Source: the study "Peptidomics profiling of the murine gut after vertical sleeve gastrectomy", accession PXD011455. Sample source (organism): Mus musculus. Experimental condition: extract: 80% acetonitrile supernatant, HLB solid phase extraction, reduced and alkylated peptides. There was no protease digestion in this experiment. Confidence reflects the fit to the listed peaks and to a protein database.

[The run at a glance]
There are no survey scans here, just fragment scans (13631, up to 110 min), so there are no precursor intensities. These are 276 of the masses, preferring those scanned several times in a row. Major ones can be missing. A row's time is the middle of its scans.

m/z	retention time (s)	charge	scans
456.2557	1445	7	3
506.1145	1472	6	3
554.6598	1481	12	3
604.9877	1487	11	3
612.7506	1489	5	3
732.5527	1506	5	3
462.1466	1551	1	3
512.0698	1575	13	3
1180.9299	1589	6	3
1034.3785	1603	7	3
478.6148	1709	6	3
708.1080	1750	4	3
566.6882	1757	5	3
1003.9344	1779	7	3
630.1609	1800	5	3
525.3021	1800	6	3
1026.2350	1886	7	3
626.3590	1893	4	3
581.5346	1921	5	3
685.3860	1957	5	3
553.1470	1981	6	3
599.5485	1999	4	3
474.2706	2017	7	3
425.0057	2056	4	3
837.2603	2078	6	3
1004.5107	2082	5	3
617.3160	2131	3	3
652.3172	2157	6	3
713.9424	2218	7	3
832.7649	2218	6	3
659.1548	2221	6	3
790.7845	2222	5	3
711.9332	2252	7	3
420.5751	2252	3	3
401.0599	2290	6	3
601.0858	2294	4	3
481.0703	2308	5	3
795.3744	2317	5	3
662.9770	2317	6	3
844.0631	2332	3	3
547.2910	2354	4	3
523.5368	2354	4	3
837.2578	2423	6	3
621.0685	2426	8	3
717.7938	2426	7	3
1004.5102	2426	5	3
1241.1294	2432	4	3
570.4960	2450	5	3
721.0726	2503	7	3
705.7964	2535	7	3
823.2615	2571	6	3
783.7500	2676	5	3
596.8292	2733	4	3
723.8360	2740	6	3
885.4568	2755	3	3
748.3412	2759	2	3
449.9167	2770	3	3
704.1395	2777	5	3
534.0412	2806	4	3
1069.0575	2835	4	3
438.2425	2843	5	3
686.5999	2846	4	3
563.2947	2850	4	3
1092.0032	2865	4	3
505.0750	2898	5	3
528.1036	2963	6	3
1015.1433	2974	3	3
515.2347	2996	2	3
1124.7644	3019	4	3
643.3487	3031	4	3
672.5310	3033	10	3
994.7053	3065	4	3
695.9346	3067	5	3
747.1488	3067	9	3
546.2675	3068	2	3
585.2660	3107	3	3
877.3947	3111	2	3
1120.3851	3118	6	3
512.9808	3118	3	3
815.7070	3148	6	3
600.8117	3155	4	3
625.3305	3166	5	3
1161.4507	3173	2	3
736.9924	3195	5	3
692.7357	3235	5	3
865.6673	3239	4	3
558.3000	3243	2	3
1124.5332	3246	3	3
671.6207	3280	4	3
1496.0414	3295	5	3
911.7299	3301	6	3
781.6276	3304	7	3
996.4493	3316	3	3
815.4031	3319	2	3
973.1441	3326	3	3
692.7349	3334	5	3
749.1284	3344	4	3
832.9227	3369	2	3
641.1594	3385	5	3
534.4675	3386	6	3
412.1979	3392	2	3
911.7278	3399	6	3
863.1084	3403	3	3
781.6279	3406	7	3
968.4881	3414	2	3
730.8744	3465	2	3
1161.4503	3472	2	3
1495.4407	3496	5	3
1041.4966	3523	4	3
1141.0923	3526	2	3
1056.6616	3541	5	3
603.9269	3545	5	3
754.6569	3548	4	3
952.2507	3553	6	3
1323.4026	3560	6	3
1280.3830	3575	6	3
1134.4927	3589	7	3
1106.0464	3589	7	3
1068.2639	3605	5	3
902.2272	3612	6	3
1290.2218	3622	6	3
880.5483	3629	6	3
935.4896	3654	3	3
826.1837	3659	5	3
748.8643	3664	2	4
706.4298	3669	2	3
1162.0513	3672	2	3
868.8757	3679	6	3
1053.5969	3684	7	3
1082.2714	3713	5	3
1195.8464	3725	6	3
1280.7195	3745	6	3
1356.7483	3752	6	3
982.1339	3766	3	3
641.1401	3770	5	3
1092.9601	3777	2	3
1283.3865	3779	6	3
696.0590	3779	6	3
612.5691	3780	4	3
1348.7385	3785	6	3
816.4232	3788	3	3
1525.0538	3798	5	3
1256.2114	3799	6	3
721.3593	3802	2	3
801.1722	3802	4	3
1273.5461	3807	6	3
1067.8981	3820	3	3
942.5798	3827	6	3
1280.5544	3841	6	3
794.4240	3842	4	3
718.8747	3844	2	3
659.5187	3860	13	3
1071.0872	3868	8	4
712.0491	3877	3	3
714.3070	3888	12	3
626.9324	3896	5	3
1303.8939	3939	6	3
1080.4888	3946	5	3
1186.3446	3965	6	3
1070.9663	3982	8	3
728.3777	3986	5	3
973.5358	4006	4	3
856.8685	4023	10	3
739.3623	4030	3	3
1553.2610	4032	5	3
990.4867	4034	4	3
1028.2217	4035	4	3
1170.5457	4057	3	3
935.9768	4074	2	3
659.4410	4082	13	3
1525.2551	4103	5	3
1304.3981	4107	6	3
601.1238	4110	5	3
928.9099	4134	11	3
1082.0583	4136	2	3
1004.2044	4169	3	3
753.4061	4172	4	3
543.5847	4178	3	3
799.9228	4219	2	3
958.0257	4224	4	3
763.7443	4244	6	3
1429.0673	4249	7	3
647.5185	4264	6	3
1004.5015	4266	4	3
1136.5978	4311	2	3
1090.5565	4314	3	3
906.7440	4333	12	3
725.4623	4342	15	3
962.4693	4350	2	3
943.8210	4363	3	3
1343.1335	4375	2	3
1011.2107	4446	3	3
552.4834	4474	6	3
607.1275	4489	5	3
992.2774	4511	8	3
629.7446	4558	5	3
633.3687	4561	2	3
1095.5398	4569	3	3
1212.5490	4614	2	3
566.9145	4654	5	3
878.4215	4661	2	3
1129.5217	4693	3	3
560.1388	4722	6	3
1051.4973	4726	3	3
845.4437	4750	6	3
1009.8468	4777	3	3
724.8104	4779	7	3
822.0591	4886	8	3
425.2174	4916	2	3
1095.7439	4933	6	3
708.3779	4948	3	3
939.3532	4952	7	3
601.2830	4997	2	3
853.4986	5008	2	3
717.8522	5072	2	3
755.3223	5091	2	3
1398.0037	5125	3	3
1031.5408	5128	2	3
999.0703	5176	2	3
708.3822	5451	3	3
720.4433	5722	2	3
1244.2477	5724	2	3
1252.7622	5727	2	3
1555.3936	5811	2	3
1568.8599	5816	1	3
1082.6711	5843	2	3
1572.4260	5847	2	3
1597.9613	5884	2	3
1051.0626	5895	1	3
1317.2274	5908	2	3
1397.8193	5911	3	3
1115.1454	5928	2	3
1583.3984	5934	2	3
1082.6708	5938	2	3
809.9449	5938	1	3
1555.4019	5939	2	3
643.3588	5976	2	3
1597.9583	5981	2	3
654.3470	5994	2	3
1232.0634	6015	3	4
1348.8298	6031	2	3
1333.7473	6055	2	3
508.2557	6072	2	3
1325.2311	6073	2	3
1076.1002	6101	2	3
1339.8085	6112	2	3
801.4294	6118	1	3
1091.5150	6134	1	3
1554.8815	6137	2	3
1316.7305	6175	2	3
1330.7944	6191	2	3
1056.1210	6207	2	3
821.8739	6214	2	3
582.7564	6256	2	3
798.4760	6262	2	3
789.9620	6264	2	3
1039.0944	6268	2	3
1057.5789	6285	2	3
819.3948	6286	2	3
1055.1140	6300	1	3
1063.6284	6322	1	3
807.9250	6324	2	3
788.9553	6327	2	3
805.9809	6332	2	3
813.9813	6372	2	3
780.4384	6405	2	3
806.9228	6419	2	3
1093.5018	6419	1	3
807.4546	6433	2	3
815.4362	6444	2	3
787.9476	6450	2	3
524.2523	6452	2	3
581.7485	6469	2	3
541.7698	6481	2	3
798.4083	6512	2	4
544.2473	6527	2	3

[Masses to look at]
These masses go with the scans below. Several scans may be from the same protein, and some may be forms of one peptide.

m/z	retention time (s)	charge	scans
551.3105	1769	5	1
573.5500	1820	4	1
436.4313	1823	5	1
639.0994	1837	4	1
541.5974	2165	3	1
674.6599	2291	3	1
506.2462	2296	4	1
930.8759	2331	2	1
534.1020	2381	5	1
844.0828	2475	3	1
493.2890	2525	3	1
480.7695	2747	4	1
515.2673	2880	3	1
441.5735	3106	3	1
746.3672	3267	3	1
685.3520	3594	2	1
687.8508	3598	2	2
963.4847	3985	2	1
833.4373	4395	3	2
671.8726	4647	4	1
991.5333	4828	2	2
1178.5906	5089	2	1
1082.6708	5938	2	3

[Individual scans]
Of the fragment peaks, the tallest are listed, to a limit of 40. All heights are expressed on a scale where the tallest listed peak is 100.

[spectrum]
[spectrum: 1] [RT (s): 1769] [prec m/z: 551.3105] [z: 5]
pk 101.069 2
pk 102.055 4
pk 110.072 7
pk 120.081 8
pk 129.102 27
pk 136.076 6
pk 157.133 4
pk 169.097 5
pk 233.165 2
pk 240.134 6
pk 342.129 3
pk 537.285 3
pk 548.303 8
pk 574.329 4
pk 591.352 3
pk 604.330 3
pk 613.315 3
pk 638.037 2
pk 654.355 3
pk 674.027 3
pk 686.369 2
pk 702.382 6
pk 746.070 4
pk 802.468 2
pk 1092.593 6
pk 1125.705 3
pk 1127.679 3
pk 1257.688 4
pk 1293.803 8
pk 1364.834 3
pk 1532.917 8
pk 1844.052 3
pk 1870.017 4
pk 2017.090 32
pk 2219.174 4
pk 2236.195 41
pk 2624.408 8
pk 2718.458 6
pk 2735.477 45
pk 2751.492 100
Peak identities:
y5	574.33
y6 +Q	702.38
y11	1257.69
y20	2236.20
y20^3	746.07
y23 +FLQ	2624.41
y20-NH3	2219.17
b6-NH3	654.36
imm(Q)	101.07
imm(E)	102.06
imm(F)	120.08
Peptide candidates:
1. KFLQPGSQRKPPMDAKQIQEARKA [60%]

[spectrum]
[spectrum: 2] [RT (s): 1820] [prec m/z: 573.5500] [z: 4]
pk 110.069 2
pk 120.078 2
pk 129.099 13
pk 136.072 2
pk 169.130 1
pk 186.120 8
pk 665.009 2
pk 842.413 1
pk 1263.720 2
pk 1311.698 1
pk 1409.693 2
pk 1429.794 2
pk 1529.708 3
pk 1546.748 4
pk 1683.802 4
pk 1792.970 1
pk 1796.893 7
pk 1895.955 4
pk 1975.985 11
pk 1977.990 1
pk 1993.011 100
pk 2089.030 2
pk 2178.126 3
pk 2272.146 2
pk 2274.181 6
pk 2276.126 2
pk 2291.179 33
Peak identities:
y11	1409.69
y12 +H	1546.75
y13 +H	1683.80
y13^2	842.41
y14 +L	1796.89
y15 +V	1895.96
y16 +P	1993.01
y16^3	665.01
y18 +GK	2178.13
y16-NH3	1975.99
precursor	2291.18
Peptide candidates:
1. (ac)-AGKPVLHHFNARGRMEC(cam)IR [90%]

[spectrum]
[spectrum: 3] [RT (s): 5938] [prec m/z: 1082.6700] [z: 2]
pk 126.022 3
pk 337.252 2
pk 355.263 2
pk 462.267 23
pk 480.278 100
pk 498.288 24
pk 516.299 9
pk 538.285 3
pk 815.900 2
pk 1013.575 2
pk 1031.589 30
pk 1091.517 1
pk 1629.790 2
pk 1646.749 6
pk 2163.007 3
Peak identities: no assignments
Peptide candidates: not identified

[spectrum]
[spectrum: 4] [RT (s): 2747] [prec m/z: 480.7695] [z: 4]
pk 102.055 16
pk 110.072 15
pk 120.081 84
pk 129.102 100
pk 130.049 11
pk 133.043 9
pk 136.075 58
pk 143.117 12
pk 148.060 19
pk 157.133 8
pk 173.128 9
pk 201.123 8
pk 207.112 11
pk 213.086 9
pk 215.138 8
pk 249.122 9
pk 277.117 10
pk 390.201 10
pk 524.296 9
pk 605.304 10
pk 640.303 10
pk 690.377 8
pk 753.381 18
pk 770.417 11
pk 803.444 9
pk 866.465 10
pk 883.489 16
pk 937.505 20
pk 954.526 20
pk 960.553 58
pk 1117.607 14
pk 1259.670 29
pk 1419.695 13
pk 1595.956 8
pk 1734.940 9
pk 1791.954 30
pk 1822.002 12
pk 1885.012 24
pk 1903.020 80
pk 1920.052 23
Peak identities:
y1 +E	148.06
y6	690.38
y14^2	803.44
y15 +E	1734.94
y16 +G	1791.95
b7	770.42
b8 +I	883.49
b9 +A	954.53
b10 +Y	1117.61
y1-H2O	130.05
b5-H2O	524.30
b6-NH3	640.30
b7-NH3	753.38
b8-NH3	866.47
b9-NH3	937.51
precursor	1920.05
imm(E)	102.06
imm(Y)	136.08
Peptide candidates:
1. KGERADLIAYLKKATNE [99%]

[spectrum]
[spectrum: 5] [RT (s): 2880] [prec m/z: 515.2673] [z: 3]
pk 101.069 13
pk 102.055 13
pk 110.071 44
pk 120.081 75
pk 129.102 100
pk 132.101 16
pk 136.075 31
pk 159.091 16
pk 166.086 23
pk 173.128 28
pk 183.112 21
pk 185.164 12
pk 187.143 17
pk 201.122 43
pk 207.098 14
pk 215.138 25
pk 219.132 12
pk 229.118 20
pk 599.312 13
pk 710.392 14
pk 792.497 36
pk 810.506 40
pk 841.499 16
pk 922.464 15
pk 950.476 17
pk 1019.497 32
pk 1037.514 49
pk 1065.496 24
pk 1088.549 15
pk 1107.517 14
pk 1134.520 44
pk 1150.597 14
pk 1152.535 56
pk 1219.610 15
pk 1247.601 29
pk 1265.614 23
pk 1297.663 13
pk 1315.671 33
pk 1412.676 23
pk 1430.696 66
Peak identities:
y1 +F	166.09
y9	1088.55
y11 +NL	1315.67
y12 +D	1430.70
b2 +LD	229.12
b11	1265.61
y11-H2O	1297.66
y12-H2O	1412.68
b8-H2O	922.46
b11-H2O	1247.60
a2	201.12
imm(H)	110.07
imm(F)	120.08
Peptide candidates:
1. LDNLNVRDTHSLF [90%]

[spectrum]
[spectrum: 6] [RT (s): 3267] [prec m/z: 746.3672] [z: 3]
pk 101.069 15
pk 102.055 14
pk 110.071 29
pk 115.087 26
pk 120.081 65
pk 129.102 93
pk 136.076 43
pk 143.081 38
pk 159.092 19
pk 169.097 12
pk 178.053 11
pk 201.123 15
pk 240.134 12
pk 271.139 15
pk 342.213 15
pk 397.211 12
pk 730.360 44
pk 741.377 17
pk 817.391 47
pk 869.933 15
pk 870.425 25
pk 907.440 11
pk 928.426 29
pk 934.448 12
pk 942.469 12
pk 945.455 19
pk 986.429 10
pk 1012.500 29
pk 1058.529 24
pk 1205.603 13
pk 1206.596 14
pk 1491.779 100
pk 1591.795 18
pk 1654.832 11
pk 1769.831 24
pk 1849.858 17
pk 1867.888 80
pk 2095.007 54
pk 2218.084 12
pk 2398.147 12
Peak identities:
y6	730.36
y7 +S	817.39
y8 +Q	945.46
y9 +I	1058.53
y10 +F	1205.60
y13 +EEK	1591.80
y14^2 +F	869.93
y15 +E	1867.89
y15^2	934.45
y17^2 +GV	1012.50
y18 +A	2095.01
b2 +AA	143.08
b4 +AG	271.14
y1-H2O	129.10
y8-NH3	928.43
a2	115.09
imm(Q)	101.07
imm(E)	102.06
imm(F)	120.08
y10 isotope	1206.60
Peptide candidates:
1. AAAGVEFEEKFIQSPEDLEK [99%]

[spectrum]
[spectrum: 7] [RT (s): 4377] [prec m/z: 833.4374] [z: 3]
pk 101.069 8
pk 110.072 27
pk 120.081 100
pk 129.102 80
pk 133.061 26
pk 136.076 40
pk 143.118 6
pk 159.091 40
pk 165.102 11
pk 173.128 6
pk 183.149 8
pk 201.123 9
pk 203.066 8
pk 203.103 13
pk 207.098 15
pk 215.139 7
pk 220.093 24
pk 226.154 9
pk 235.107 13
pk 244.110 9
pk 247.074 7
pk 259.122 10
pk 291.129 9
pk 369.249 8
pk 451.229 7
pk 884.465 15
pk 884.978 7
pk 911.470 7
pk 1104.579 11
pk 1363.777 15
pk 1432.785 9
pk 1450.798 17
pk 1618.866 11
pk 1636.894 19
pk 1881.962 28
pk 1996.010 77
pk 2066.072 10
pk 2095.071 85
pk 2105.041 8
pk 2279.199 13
Peak identities:
y1 +N	133.06
y2 +S	220.09
y3 +A	291.13
b2 +KP	226.15
b12	1363.78
b13 +S	1450.80
b14 +W	1636.89
b15^2 +M	884.47
b16 +N	1881.96
b17 +N	1996.01
b18 +V	2095.07
b19^2 +I	1104.58
b20 +A	2279.20
y2-NH3	203.07
b13-H2O	1432.79
b14-H2O	1618.87
int. TV-CO	173.13
int. TV	201.12
int. AY	235.11
imm(F)	120.08
imm(Y)	136.08
imm(W)	159.09
Peptide candidates:
1. KPTVFTRVSAYISWMNNVIASN [99%]

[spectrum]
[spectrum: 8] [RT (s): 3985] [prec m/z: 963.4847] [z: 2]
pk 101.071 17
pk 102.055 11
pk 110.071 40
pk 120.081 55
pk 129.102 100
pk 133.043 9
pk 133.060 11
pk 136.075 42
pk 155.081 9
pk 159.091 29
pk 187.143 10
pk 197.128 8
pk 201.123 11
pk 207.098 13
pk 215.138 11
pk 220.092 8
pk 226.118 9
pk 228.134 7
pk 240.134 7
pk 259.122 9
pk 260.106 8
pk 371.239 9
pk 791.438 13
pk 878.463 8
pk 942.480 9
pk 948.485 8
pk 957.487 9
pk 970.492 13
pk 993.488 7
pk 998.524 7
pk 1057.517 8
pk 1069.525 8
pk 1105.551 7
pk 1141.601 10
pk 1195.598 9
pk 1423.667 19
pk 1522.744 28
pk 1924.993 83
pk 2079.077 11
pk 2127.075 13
Relative to scan 7, the neutral mass is about 572.34 Da lighter. The peaks in common include scan 7's y1 and y2. Shifted by that mass: that scan's b12 to 791.44 (b7 here), b13 to 878.46 (b8 here), b17 to 1423.67 (b12 here), b18 to 1522.74 (b13 here).
Peak identities:
y1 +N	133.06
y2 +S	220.09
b7	791.44
b8 +S	878.46
b10 +WM	1195.60
b12 +NN	1423.67
b13 +V	1522.74
imm(Y)	136.08
imm(W)	159.09
Peptide candidates:
1. TRVSAYISWMNNVIASN [90%]

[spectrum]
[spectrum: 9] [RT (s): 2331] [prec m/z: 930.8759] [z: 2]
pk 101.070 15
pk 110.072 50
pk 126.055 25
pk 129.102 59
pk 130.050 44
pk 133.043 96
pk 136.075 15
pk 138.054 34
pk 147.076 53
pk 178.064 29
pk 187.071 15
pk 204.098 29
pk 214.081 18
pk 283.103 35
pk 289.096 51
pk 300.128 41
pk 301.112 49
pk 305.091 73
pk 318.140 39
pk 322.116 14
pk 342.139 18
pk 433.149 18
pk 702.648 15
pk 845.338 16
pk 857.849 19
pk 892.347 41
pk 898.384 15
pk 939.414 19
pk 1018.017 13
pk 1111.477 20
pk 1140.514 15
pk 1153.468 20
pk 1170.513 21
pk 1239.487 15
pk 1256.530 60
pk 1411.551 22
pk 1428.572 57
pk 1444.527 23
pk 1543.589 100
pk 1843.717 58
Peak identities:
y1 +Q	147.08
y2 +G	204.10
y3 +N	318.14
y7	845.34
y12	1256.53
y14 +GD	1428.57
b3 +SGC(cam)	305.09
b4 +Q	433.15
b12	1153.47
b14 +C(cam)M	1444.53
b15 +V	1543.59
b17^2 +NG	857.85
y1-NH3	130.05
y2-NH3	187.07
y3-H2O	300.13
y3-NH3	301.11
y14-NH3	1411.55
int. C(cam)Q	289.10
imm(Q)	101.07
imm(H)	110.07
imm(C(cam))	133.04
Peptide candidates:
1. SGC(cam)QGDSGGPLHC(cam)MVNGQ [99%]

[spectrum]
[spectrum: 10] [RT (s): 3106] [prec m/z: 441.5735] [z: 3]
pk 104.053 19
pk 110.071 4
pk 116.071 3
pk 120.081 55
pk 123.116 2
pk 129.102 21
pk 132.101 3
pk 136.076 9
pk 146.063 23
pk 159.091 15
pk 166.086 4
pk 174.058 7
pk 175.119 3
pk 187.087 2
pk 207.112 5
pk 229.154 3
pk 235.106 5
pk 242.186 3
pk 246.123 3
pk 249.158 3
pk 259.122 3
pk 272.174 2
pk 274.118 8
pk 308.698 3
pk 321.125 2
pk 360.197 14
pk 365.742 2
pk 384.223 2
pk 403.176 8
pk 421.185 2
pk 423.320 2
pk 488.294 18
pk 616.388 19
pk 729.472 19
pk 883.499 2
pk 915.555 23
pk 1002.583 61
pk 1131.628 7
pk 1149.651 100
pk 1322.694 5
Peak identities:
y1 +R	175.12
y4 +GGA	360.20
y5 +K	488.29
y6 +K	616.39
y6^2	308.70
y7 +L	729.47
y8 +W	915.56
y9 +S	1002.58
y10 +F	1149.65
b1 +(ac)-M	174.06
b2 +F	321.13
a1	146.06
precursor	1322.69
int. FS-CO	207.11
int. FS	235.11
int. LK	242.19
int. SW-CO	246.12
int. SW	274.12
int. FSW-H2O	403.18
int. FSW	421.19
imm(M)	104.05
imm(F)	120.08
imm(W)	159.09
Peptide candidates:
1. (ac)-MFSWLKKGGAR [99%]

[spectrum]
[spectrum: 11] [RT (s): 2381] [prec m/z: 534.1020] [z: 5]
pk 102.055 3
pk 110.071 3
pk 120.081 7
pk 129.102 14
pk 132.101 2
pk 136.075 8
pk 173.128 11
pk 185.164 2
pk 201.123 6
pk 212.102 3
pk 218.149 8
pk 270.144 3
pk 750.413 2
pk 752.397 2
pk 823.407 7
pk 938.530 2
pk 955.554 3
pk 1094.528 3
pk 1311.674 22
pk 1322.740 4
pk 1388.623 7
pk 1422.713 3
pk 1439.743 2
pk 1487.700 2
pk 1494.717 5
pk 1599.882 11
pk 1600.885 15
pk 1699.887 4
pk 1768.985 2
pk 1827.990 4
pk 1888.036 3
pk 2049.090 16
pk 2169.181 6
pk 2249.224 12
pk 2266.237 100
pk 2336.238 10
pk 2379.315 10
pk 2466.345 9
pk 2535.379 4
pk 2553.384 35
Peak identities:
y2 +AK	218.15
y12	1311.67
y13 +Q	1439.74
y15 +FL	1699.89
y16 +K	1827.99
y19 +NVK	2169.18
y20 +P	2266.24
y21 +L	2379.32
y22 +S	2466.35
y23 +S	2553.38
b2 +IS	201.12
y1-H2O	129.10
y13-NH3	1422.71
y20-NH3	2249.22
y23-H2O	2535.38
b3-H2O	270.14
a2	173.13
int. PN	212.10
imm(F)	120.08
Peptide candidates:
1. ISSLPNVKKFLQPGSQRKPPMDAK [90%]

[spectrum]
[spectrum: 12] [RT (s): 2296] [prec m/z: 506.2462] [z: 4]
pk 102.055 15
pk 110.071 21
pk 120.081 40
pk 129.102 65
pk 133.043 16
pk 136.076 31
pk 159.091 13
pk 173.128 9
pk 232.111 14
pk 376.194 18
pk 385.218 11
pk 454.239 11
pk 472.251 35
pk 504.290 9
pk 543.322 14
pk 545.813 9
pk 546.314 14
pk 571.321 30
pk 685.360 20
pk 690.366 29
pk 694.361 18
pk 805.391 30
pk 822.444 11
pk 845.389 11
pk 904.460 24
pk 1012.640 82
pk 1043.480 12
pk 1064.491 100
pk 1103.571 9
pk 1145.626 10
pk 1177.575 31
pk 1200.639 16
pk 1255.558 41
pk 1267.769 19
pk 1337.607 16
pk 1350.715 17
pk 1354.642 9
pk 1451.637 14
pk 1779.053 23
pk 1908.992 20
Peak identities:
y4	376.19
y5 +K	504.29
y6 +W	690.37
y7 +D	805.39
y8 +V	904.46
y9 +C(cam)	1064.49
y10 +I	1177.58
y11 +C(cam)	1337.61
y12 +N	1451.64
b3 +RVE	385.22
b4 +S	472.25
b5 +V	571.32
b6 +N	685.36
b7 +C(cam)	845.39
b4-H2O	454.24
a5	543.32
imm(E)	102.06
imm(C(cam))	133.04
imm(W)	159.09
Peptide candidates:
1. RVESVNC(cam)IC(cam)VDWKGGSR [99%]

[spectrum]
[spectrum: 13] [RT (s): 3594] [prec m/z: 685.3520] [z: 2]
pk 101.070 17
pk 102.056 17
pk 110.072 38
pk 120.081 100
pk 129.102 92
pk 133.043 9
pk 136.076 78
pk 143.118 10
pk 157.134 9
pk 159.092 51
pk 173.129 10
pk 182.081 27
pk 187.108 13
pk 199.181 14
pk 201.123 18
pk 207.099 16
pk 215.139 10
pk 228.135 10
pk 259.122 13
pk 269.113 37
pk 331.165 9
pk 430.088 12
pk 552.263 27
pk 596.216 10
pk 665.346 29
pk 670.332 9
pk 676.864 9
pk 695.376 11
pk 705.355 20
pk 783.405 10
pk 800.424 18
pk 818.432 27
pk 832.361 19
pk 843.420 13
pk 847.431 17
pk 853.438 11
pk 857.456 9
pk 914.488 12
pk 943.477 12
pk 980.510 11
Peak identities:
y1 +Y	182.08
y2 +S	269.11
y5 +PSV	552.26
y6 +L	665.35
b2 +TL	215.14
b6	705.36
b7 +L	818.43
b7-H2O	800.42
imm(Q)	101.07
imm(Y)	136.08
Peptide candidates:
1. TLQQAYLPSVSY [90%]

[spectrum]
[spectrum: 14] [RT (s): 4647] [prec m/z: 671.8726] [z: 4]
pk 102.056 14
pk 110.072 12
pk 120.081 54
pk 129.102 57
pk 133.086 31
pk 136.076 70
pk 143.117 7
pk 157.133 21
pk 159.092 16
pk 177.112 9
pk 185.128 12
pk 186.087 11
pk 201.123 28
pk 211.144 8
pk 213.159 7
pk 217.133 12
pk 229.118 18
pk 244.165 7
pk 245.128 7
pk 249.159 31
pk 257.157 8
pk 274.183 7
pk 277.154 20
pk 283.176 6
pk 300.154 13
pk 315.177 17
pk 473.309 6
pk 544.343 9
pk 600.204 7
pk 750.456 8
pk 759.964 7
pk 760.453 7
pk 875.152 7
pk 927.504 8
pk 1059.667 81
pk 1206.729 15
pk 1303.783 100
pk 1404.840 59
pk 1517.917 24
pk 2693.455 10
Peak identities:
y9	1059.67
y10 +F	1206.73
y11 +P	1303.78
y12 +T	1404.84
y13 +L	1517.92
y14^3 +L	544.34
b2 +LY	277.15
y2-NH3	245.13
y13-H2O^2	750.46
a2	249.16
int. SL	201.12
int. PL	211.14
int. VE	229.12
imm(E)	102.06
imm(F)	120.08
imm(Y)	136.08
Peptide candidates:
1. LYVEEFDASLLTPFPLLKAFKSR [90%]

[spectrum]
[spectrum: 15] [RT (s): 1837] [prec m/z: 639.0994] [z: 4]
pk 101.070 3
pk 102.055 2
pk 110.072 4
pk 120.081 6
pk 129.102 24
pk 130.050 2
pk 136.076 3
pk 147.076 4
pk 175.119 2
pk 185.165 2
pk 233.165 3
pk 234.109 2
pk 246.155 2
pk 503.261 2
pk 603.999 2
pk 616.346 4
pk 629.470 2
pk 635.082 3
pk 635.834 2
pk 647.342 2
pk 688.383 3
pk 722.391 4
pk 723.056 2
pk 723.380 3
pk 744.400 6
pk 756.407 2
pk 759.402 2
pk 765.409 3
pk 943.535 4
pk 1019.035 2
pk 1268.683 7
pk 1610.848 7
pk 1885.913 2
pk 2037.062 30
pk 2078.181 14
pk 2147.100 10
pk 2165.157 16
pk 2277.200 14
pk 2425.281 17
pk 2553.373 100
Peak identities:
y1 +R	175.12
y2 +A	246.16
y4 +QE	503.26
y5 +I	616.35
y6 +Q	744.40
y8 +AK	943.54
y13^2	756.41
y17^3	647.34
y18 +P	2037.06
y18^2	1019.04
y19 +Q	2165.16
y19^3	722.39
y21 +FL	2425.28
b14	1610.85
b16^3 +AK	604.00
y19-H2O	2147.10
precursor	2553.37
imm(Q)	101.07
imm(E)	102.06
imm(F)	120.08
Peptide candidates:
1. KFLQPGSQRKPPMDAKQIQEAR [99%]

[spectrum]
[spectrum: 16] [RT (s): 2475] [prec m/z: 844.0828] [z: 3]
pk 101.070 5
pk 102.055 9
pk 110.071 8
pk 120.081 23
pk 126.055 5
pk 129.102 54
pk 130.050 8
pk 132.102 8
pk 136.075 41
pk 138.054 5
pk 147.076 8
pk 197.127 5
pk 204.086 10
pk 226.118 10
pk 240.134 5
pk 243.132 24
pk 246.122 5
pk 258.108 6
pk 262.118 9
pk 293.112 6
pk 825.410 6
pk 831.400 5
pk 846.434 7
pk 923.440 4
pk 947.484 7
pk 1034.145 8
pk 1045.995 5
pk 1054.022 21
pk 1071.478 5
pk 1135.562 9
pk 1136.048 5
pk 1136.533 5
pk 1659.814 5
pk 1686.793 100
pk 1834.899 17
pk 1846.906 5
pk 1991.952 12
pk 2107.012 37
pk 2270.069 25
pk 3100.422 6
Peak identities:
y1 +L	132.10
b2 +FN	262.12
b8	846.43
b9 +T	947.48
b17	1834.90
b20 +TGN	2107.01
b20^2	1054.02
b21 +Y	2270.07
b21^2	1135.56
y2-H2O	243.13
int. PGA	226.12
int. YE	293.11
imm(Q)	101.07
imm(E)	102.06
imm(F)	120.08
imm(Y)	136.08
Peptide candidates:
1. FNSAVQKATPGAQRYSQTGNYEL [90%]

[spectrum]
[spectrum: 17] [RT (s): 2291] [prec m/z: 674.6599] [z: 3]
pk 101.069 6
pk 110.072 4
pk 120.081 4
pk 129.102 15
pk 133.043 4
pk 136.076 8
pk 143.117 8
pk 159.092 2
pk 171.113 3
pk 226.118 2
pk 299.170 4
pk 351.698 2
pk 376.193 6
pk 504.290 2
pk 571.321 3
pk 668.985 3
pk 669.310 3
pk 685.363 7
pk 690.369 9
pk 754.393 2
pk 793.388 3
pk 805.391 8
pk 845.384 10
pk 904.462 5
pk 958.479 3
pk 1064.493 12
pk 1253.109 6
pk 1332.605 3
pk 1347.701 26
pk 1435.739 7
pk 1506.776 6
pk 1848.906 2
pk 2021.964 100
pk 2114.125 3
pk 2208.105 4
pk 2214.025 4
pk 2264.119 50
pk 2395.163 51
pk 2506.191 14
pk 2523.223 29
Same neutral mass as scan 12, at another charge and at about the same time. Shared peaks include scan 12's b5, b6, y4, y5, y6, y7, y8 and y9.
Peak identities:
y4	376.19
y5 +K	504.29
y6 +W	690.37
y7 +D	805.39
y8 +V	904.46
y9 +C(cam)	1064.49
y11^2 +C(cam)I	669.31
b5	571.32
b6 +N	685.36
b8 +C(cam)I	958.48
b11 +C(cam)VD	1332.61
b2-NH3^2	120.08
precursor-NH3^3	668.99
precursor	2021.96
imm(C(cam))	133.04
imm(W)	159.09
Peptide candidates:
1. RVESVNC(cam)IC(cam)VDWKGGSR [99%]

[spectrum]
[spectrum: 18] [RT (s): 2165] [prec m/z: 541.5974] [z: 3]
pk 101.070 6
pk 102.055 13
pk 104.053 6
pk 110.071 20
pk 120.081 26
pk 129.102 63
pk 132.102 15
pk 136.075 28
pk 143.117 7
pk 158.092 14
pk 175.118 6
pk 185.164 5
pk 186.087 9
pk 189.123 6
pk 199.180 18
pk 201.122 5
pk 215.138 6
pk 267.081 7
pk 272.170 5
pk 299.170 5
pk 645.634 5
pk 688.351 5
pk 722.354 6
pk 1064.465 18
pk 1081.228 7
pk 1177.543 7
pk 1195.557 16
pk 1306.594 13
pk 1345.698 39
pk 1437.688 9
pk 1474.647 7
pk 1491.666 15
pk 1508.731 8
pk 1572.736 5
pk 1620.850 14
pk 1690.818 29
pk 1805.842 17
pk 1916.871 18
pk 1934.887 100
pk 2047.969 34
Peak identities: no assignments
Peptide candidates: not identified

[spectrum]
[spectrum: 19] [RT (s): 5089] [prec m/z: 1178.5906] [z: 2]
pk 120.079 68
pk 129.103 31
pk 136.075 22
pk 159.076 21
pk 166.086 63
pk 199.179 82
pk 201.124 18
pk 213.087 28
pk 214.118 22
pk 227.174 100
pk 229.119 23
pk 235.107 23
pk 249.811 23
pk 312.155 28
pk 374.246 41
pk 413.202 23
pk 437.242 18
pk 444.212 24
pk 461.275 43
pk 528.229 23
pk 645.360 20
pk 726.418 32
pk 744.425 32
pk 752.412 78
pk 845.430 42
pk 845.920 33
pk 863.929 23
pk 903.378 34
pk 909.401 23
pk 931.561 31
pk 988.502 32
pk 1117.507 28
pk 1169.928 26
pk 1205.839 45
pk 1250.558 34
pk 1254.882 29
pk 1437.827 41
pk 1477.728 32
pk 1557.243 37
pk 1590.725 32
Peak identities:
y1 +F	166.09
y4 +ISA	437.24
b2 +II	227.17
b3 +F	374.25
b4 +S	461.28
b6 +PS	645.36
b7 +V	744.43
b9 +ED	988.50
b7-H2O	726.42
a2	199.18
int. PSVE	413.20
int. NVET	444.21
int. PSVED	528.23
imm(F)	120.08
Peptide candidates:
1. IIFSPSVEDFGGNINVETISAF [90%]

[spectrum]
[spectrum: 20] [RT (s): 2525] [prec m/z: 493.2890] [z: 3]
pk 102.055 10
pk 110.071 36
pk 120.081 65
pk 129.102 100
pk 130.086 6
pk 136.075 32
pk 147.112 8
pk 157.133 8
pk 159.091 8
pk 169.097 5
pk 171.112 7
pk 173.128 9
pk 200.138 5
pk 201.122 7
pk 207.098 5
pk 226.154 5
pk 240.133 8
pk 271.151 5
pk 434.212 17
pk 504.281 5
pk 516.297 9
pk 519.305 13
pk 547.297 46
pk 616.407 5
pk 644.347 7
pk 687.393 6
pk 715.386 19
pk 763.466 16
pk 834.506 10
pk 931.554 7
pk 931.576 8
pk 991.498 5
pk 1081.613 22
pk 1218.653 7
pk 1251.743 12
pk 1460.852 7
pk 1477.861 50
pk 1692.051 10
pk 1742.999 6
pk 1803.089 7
Peak identities:
y1 +K	147.11
y5	616.41
y6 +F	763.47
y7 +A	834.51
y8 +P	931.55
b2 +NR	271.15
b3 +Y	434.21
b4 +L	547.30
b5 +P	644.35
b6 +A	715.39
b8 +FE	991.50
b10 +KV	1218.65
y1-H2O	129.10
y1-NH3	130.09
a4	519.31
a6	687.39
int. PA	169.10
int. FEKV	504.28
imm(E)	102.06
imm(F)	120.08
imm(Y)	136.08
Peptide candidates:
1. NRYLPAFEKVLK [99%]

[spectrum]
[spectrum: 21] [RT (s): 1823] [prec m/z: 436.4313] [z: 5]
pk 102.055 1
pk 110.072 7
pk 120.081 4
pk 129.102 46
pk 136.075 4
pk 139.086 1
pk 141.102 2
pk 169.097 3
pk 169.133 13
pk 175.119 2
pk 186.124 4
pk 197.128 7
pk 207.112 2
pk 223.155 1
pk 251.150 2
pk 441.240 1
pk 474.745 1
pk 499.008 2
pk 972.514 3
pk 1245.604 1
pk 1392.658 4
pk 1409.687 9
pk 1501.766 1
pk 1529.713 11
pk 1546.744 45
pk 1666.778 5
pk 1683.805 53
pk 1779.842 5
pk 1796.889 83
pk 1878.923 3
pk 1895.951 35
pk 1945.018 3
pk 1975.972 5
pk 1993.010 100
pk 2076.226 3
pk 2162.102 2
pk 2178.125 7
Compared with scan 2, the neutral mass is about 113.05 Da lighter. Recurring here: that scan's y11, y12, y13, y14, y15 and y16.
Peak identities:
y1 +R	175.12
y11	1409.69
y12 +H	1546.74
y13 +H	1683.81
y14 +L	1796.89
y15 +V	1895.95
y16 +P	1993.01
b2 +GK	186.12
y11-NH3	1392.66
y12-NH3	1529.71
y13-NH3	1666.78
y15-NH3	1878.92
y16-NH3	1975.97
b2-NH3	169.10
precursor	2178.13
int. PV-CO	169.13
int. PV	197.13
int. LH-CO	223.16
int. LH	251.15
imm(E)	102.06
imm(H)	110.07
imm(F)	120.08
Peptide candidates:
1. GKPVLHHFNARGRMEC(cam)IR [90%]

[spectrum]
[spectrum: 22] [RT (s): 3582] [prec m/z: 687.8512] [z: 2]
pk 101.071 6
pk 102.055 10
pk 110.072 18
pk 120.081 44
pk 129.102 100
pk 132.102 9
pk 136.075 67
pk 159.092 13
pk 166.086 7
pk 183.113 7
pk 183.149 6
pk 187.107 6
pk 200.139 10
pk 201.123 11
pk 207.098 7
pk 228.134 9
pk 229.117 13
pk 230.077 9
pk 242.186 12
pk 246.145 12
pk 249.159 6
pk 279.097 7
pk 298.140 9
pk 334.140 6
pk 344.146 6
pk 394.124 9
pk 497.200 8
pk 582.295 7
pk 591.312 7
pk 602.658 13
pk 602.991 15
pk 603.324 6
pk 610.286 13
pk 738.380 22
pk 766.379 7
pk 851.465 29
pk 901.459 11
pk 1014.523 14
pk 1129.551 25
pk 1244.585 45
Peak identities:
y1 +L	132.10
y2 +N	246.15
b2 +IK	242.19
b5 +YGE	591.31
b6 +F	738.38
b7 +L	851.47
b8 +Y	1014.52
b9 +D	1129.55
y2-H2O	228.13
y2-NH3	229.12
y3-NH3	344.15
y6-H2O	766.38
y10-NH3	1244.59
int. DN	230.08
int. YD	279.10
int. GEF	334.14
int. YGEF	497.20
imm(E)	102.06
imm(F)	120.08
imm(Y)	136.08
Peptide candidates:
1. IKYGEFLYDNL [99%]

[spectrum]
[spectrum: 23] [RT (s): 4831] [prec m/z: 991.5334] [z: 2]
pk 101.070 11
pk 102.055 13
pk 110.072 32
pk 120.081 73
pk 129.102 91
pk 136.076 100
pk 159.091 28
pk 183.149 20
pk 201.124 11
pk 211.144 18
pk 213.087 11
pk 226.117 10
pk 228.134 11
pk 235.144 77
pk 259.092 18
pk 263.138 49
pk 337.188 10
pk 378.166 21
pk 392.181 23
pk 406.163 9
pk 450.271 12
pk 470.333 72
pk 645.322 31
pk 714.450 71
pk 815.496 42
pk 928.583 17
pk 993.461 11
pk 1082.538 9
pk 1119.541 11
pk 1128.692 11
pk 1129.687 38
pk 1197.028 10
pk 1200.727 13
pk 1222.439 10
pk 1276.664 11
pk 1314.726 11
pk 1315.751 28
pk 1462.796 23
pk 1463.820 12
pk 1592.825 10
Peak identities:
y4	470.33
y6 +PF	714.45
y7 +T	815.50
y8 +L	928.58
y10 +SL	1128.69
b2 +YV	263.14
b3 +E	392.18
y1-H2O	129.10
a2	235.14
int. PL-CO	183.15
int. SL	201.12
int. PL	211.14
int. EE	259.09
imm(E)	102.06
imm(F)	120.08
imm(Y)	136.08
Peptide candidates:
1. YVEEFDASLLTPFPLLK [90%]

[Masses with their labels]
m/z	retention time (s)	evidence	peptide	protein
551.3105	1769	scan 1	KFLQPGSQRKPPMDAKQIQEARKA (uncertain)	Gsta1, if the peptide is right
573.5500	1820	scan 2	(ac)-AGKPVLHHFNARGRMEC(cam)IR	a variant or close relative of Gsta1
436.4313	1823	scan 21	GKPVLHHFNARGRMEC(cam)IR	a variant or close relative of Gsta1
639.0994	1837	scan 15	KFLQPGSQRKPPMDAKQIQEAR	Gsta1
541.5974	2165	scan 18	unknown	-
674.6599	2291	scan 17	RVESVNC(cam)IC(cam)VDWKGGSR	Pnlip
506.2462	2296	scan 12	RVESVNC(cam)IC(cam)VDWKGGSR	Pnlip
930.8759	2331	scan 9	SGC(cam)QGDSGGPLHC(cam)MVNGQ	Cela1
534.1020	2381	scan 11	ISSLPNVKKFLQPGSQRKPPMDAK	Gsta1
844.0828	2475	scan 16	FNSAVQKATPGAQRYSQTGNYEL	Ddost
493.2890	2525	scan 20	NRYLPAFEKVLK	Gsta1 (or a close relative)
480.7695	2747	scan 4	KGERADLIAYLKKATNE	Cycs
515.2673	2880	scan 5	LDNLNVRDTHSLF	Ddost
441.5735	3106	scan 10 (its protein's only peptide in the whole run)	(ac)-MFSWLKKGGAR	Ehd2 (rests on one peptide)
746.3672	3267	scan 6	AAAGVEFEEKFIQSPEDLEK	Gsta1 (or a close relative)
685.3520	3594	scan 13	TLQQAYLPSVSY	Cela1
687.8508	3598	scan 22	IKYGEFLYDNL	Ddost
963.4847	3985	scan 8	TRVSAYISWMNNVIASN	Cela1
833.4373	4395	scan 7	KPTVFTRVSAYISWMNNVIASN	Cela1
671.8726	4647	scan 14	LYVEEFDASLLTPFPLLKAFKSR	Gsta1
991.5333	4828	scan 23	YVEEFDASLLTPFPLLK	Gsta1
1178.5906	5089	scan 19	IIFSPSVEDFGGNINVETISAF	Ddost
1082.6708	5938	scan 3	unknown	-

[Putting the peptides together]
- Scans 2, 6, 11, 14, 15, 20, 21 and 23: 8 peptides of Glutathione S-transferase A1 (Gsta1, P13745) or of its close relatives. Scan 1 may belong here too.
- Scans 5, 16, 19 and 22: 4 peptides of Dolichyl-diphosphooligosaccharide--protein glycosyltransferase 48 kDa subunit (Ddost, O54734). These scans cover residues 36-48, 72-104 and 254-276 of its 441 residues.
- Scans 7, 8, 9 and 13: 4 peptides of Chymotrypsin-like elastase family member 1 (Cela1, Q91X79). These scans cover residues 170-181, 208-225 and 245-266 of its 266 residues.